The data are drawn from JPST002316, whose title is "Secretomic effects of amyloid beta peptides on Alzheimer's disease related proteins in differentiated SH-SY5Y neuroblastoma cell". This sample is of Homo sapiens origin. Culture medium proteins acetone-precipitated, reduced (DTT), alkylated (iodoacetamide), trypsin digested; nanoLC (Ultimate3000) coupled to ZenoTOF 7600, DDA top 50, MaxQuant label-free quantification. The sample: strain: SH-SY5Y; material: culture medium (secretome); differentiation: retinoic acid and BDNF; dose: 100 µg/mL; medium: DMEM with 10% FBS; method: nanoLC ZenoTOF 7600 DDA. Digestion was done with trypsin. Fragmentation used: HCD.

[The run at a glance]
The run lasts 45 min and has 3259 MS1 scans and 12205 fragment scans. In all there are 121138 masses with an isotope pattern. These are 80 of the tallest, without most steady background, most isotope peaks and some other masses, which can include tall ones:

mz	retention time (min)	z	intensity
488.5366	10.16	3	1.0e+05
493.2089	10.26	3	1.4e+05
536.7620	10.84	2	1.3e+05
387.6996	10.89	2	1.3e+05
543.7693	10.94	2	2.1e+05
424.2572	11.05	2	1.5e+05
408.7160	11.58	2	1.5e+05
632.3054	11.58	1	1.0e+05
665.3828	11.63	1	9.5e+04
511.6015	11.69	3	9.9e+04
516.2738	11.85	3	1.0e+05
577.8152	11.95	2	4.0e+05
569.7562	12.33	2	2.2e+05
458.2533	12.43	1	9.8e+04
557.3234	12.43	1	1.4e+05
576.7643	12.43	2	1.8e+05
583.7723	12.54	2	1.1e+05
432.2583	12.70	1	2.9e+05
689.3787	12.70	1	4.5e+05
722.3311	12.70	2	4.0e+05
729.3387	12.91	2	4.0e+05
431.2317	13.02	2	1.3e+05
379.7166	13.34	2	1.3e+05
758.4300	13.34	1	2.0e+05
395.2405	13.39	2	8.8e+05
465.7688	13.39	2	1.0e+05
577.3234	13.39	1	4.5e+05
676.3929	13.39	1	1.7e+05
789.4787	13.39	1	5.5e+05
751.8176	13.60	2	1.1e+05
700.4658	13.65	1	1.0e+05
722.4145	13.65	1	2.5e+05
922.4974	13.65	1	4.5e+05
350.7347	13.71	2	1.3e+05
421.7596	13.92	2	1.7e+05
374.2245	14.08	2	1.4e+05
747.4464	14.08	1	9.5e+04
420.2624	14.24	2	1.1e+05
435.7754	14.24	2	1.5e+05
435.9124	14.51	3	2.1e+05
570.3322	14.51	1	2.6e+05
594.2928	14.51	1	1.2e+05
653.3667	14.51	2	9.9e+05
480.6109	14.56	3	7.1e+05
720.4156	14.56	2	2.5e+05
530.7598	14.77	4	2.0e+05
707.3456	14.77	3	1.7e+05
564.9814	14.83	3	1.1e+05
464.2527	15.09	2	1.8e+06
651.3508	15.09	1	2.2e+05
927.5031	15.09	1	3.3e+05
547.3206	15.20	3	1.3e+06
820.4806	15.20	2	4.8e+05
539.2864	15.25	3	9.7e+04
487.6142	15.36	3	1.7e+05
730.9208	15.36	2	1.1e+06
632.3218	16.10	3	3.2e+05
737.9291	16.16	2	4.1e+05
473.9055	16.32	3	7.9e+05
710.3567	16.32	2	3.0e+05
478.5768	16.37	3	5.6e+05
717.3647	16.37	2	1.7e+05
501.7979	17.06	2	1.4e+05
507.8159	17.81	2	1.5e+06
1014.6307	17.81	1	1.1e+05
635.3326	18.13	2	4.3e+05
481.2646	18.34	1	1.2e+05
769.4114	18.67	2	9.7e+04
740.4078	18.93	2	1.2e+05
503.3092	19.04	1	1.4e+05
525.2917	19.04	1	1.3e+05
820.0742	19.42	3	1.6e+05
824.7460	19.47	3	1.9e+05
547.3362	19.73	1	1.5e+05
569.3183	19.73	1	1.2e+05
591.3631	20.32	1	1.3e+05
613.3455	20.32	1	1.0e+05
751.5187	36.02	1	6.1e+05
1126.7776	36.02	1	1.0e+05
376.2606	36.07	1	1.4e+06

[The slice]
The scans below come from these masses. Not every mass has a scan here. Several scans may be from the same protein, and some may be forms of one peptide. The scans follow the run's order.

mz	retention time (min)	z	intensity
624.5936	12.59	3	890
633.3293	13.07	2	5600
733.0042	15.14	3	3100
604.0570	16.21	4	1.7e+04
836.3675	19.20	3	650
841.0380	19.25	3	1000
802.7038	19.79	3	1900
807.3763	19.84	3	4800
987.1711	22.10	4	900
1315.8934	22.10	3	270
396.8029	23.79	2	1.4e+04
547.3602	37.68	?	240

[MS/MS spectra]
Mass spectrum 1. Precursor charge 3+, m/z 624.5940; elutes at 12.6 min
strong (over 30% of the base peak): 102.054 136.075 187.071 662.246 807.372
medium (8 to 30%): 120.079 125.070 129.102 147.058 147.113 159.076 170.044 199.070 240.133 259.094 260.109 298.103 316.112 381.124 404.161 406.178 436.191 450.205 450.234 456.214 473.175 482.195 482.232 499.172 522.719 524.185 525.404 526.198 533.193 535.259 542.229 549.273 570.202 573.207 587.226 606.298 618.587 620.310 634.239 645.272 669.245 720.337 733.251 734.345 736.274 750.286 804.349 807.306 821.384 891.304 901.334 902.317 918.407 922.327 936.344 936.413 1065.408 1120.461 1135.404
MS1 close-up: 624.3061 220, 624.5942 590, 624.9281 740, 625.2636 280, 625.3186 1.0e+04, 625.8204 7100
Ions assigned: {"y1 +K": 147.113, "y3 +C(pam)E": 450.205, "y4 +V": 549.273, "y5 +A": 620.310, "y6 +N": 734.345, "y7 +S": 821.384, "b5": 573.207, "b6 +Y": 736.274, "b8 +GE": 922.327, "y1-H2O": 129.102, "y7-NH3": 804.349, "precursor-H2O 3+": 618.587, "internal GEE-H2O": 298.103, "internal GEE": 316.112, "internal C(cam)YG": 381.124, "imm E": 102.054, "imm Y": 136.075}
Rank 1: NPSNC(cam)YGEESNAVC(pam)EK, probability 75%

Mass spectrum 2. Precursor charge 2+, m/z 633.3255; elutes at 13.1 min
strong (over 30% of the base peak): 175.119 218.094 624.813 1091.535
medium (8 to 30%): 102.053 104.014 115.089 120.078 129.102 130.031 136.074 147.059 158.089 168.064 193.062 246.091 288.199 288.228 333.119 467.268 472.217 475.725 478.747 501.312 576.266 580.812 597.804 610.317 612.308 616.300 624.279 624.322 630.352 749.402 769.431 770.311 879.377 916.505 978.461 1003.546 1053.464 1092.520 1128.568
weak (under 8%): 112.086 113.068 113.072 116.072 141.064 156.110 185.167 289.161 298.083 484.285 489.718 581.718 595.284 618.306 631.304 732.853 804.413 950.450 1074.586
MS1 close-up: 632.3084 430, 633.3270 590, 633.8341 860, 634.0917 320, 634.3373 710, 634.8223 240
Ions assigned: {"y1 +R": 175.119, "y2 +L": 288.199, "y4 +NV": 501.312, "y5 +E": 630.352, "y7 2+ +FR": 467.268, "b2 +C(pam)A": 246.091, "b3 +S": 333.119, "b7": 879.377, "b8 +V": 978.461, "b8 2+": 489.718, "b9 +L": 1091.535, "y4-NH3": 484.285, "y6-NH3": 769.431, "y7-NH3": 916.505, "y8-NH3": 1003.546, "y9-NH3": 1074.586, "a1": 147.059, "a2": 218.094, "a8": 950.450, "precursor-H2O 2+": 624.322, "precursor-NH3 2+": 624.813, "imm E": 102.053, "imm R-NH3": 112.086, "imm F": 120.078}
Rank 1: C(pam)ASFRENVLR, probability 70%

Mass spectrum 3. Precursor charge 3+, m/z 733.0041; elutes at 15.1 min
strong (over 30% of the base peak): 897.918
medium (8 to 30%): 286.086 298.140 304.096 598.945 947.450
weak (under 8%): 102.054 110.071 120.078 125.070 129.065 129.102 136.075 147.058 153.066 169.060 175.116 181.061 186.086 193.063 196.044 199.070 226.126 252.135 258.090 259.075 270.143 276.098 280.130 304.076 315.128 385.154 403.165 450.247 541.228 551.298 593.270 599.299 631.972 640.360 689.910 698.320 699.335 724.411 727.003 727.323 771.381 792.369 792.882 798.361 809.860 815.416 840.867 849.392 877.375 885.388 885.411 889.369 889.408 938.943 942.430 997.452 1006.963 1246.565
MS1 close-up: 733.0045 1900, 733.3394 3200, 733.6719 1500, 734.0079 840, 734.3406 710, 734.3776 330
Ions assigned: {"y1 +R": 175.116, "y4 +GAF": 450.247, "y5 +T": 551.298, "y7 +GY": 771.381, "y13 2+": 792.369, "y14 2+ +N": 849.392, "y15 2+ +P": 897.918, "y15 3+": 598.945, "y16 2+ +V": 947.450, "y16 3+": 631.972, "b2 +E(me)C(cam)": 304.096, "b3 +V": 403.165, "y14-NH3 2+": 840.867, "y15-NH3 2+": 889.408, "y16-NH3 2+": 938.943, "b2-H2O": 286.086, "b3-H2O": 385.154, "a2": 276.098, "precursor-H2O 3+": 727.003, "precursor-NH3 3+": 727.323, "internal GA": 129.065, "internal PNSNER": 698.320, "imm E": 102.054, "imm F": 120.078, "imm Y": 136.075}
Rank 1: E(me)C(cam)VPNSNERYYGYTGAFR, probability 40%

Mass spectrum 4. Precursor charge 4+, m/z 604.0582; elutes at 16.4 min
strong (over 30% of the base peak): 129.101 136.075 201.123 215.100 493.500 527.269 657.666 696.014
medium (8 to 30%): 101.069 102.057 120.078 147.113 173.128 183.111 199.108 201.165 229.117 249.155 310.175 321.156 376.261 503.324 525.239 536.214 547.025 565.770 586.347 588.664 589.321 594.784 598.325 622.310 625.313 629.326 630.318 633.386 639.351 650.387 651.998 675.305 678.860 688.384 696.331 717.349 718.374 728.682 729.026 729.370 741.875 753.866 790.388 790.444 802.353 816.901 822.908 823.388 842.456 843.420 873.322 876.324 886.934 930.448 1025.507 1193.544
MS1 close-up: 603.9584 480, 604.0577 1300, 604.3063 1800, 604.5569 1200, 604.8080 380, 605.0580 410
Ions assigned: {"y1 +K": 147.113, "y6": 802.353, "y7 +K": 930.448, "y9 2+ +AE": 565.770, "y10 2+ +L": 622.310, "y11 2+ +L": 678.860, "y13 2+ +C(pam)N": 822.908, "y14 2+ +K": 886.934, "y15 3+ +T": 625.313, "y16 3+ +P": 657.666, "y17 3+ +D": 696.014, "y18 3+ +V": 729.026, "y18 4+": 547.025, "b2 +EV": 229.117, "y1-H2O": 129.101, "b3-H2O": 310.175, "a1": 102.057, "a2": 201.123, "imm F": 120.078, "imm Y": 136.075}
Rank 1: EVVDPTKC(pam)NLLAEKQYGFC(cam)K, probability 70%

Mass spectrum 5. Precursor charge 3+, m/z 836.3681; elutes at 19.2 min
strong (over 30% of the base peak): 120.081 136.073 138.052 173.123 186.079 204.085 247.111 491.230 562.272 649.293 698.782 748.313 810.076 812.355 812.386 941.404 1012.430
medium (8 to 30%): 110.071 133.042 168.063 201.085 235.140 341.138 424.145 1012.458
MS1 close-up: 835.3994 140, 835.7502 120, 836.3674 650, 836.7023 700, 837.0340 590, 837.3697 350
Ions assigned: {"y4": 491.230, "y5 +A": 562.272, "y6 +S": 649.293, "y7 +Y": 812.355, "y8 +E": 941.404, "y9 +A": 1012.430, "a2": 235.140, "internal AE": 201.085, "imm F": 120.081, "imm C(cam)": 133.042, "imm Y": 136.073}
Rank 1: VYDYYETDEFAVAEYSAPC(cam)SK, probability 90%

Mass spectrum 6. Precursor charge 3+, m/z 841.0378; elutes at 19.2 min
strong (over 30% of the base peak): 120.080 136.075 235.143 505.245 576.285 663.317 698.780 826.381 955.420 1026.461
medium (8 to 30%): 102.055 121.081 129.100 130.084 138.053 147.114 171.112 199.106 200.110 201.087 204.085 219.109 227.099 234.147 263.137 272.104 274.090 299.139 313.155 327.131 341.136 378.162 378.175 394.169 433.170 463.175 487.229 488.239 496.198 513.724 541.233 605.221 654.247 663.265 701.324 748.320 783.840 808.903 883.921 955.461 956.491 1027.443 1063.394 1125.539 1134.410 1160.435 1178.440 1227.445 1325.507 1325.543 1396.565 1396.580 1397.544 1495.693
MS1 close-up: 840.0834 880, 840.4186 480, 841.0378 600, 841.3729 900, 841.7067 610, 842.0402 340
Compared with scan 5, this peptide measures about 14.01 Da heavier. Shifted by that mass: scan 5's y4 to 505.245, y5 to 576.285, y6 to 663.317, y7 to 826.381, y8 to 955.420.
Ions assigned: {"y1 +K": 147.114, "y2 +S": 234.147, "y4 +PC(pam)": 505.245, "y5 +A": 576.285, "y6 +S": 663.317, "y7 +Y": 826.381, "y8 +E": 955.420, "y9 +A": 1026.461, "y9 2+": 513.724, "y10 +V": 1125.539, "b2 +VY": 263.137, "b3 +D": 378.162, "b4 +Y": 541.233, "b9": 1178.440, "b10 +F": 1325.507, "b11 +A": 1396.565, "y1-NH3": 130.084, "y4-H2O": 487.229, "b9-H2O": 1160.435, "a2": 235.143, "internal AV": 171.112, "internal AE": 201.087, "imm E": 102.055, "imm F": 120.080, "imm Y": 136.075, "imm F 13C": 121.081}
Rank 1: VYDYYETDEFAVAEYSAPC(pam)SK, probability 75%

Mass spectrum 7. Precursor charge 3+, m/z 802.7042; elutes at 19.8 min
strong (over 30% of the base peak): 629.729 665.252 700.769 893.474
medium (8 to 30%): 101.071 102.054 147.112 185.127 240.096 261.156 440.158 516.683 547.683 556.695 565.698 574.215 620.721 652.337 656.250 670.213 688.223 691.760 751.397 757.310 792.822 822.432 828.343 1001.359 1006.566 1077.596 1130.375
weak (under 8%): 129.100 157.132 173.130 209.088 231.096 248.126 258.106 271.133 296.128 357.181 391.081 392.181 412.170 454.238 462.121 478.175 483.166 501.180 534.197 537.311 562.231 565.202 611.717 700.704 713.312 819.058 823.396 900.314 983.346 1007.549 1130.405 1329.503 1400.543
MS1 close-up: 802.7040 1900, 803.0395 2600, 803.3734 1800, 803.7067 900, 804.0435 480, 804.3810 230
Ions assigned: {"y1 +K": 147.112, "y2 +N": 261.156, "y4 +YI": 537.311, "y5 +D": 652.337, "y6 +V": 751.397, "y7 +A": 822.432, "y8 +A": 893.474, "y9 +L": 1006.566, "y10 +A": 1077.596, "b6": 688.223, "b8 +PD": 900.314, "b9 +T": 1001.359, "b10 +E": 1130.405, "b12 +QA": 1329.503, "b13 +A": 1400.543, "b2-H2O": 209.088, "b4-H2O": 440.158, "b6-H2O": 670.213, "b9-H2O": 983.346, "a1": 102.054, "internal AAVD": 357.181, "imm Q": 101.071}
Rank 1: EPAC(cam)DDPDTEQAALAAVDYINK, probability 85%; or PEAC(cam)DDPDTEQAALAAVDYINK, probability 15%
Two adjacent residues could be the other way round.

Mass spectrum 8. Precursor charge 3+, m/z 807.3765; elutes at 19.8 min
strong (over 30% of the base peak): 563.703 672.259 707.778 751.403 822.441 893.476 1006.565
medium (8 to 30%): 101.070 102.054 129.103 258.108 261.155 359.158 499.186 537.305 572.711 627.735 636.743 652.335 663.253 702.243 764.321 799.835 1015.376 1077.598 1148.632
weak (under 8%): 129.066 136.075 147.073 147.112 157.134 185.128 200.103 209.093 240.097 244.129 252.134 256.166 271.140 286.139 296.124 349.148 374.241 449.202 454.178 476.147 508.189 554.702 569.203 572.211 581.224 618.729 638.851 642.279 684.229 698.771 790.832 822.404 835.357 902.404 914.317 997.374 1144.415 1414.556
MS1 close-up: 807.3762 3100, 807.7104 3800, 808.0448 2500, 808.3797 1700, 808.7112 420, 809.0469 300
Ions assigned: none
Rank 1: none found

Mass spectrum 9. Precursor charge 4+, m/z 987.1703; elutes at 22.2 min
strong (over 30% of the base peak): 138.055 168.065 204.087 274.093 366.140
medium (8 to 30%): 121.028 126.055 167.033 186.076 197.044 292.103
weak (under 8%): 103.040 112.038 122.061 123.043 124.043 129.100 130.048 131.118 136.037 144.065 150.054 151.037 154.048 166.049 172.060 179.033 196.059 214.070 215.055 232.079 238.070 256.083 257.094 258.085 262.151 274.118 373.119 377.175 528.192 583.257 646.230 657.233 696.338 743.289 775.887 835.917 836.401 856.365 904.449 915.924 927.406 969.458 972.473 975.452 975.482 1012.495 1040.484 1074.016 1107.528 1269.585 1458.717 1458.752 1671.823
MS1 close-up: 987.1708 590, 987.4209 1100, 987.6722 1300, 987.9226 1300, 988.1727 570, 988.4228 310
Ions assigned: {"y2 +SR": 262.151, "y3 +D": 377.175, "b2 +LC(cam)": 274.118, "b5 +PDC(cam)": 646.230, "b6 +P": 743.289, "b7 +L": 856.365, "b8 +L": 969.458, "b9 +A": 1040.484, "a9": 1012.495, "HexNAc fragment": 138.055, "HexNAc fragment": 144.065, "HexNAc-2H2O": 168.065, "HexNAc-H2O": 186.076, "HexNAc": 204.087, "NeuAc-H2O": 274.093, "NeuAc": 292.103, "HexHexNAc": 366.140, "Hex2HexNAc": 528.192, "HexHexNAcNeuAc": 657.233, "Y1 2+": 972.473, "Y2 2+": 1074.016, "internal C(cam)PD": 373.119, "internal PDC(cam)PLL": 696.338}
Rank 1: LC(cam)PDC(cam)PLLAPLNDSR, glycosylated (about 2205 Da of glycan, composition uncertain), probability 90%

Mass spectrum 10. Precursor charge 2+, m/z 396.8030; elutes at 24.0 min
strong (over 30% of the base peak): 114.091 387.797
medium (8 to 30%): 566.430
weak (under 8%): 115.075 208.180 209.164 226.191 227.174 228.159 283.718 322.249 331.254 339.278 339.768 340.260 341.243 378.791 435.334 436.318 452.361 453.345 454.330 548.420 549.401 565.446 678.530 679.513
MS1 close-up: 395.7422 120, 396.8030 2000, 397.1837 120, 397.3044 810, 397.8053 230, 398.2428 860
Ions assigned: none
Rank 1: no peptide assigned

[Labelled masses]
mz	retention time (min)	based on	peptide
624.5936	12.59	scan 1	NPSNC(cam)YGEESNAVC(pam)EK (uncertain)
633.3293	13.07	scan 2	C(pam)ASFRENVLR (uncertain)
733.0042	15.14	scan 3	E(me)C(cam)VPNSNERYYGYTGAFR (only a guess)
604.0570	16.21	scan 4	EVVDPTKC(pam)NLLAEKQYGFC(cam)K (uncertain)
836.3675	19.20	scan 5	VYDYYETDEFAVAEYSAPC(cam)SK
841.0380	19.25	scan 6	VYDYYETDEFAVAEYSAPC(pam)SK (uncertain)
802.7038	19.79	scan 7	EPAC(cam)DDPDTEQAALAAVDYINK
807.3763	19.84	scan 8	unassigned
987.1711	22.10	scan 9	LC(cam)PDC(cam)PLLAPLNDSR plus an N-glycan near 2205 Da; its composition is open
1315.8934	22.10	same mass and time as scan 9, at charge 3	LC(cam)PDC(cam)PLLAPLNDSR plus an N-glycan near 2205 Da; its composition is open
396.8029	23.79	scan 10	unassigned
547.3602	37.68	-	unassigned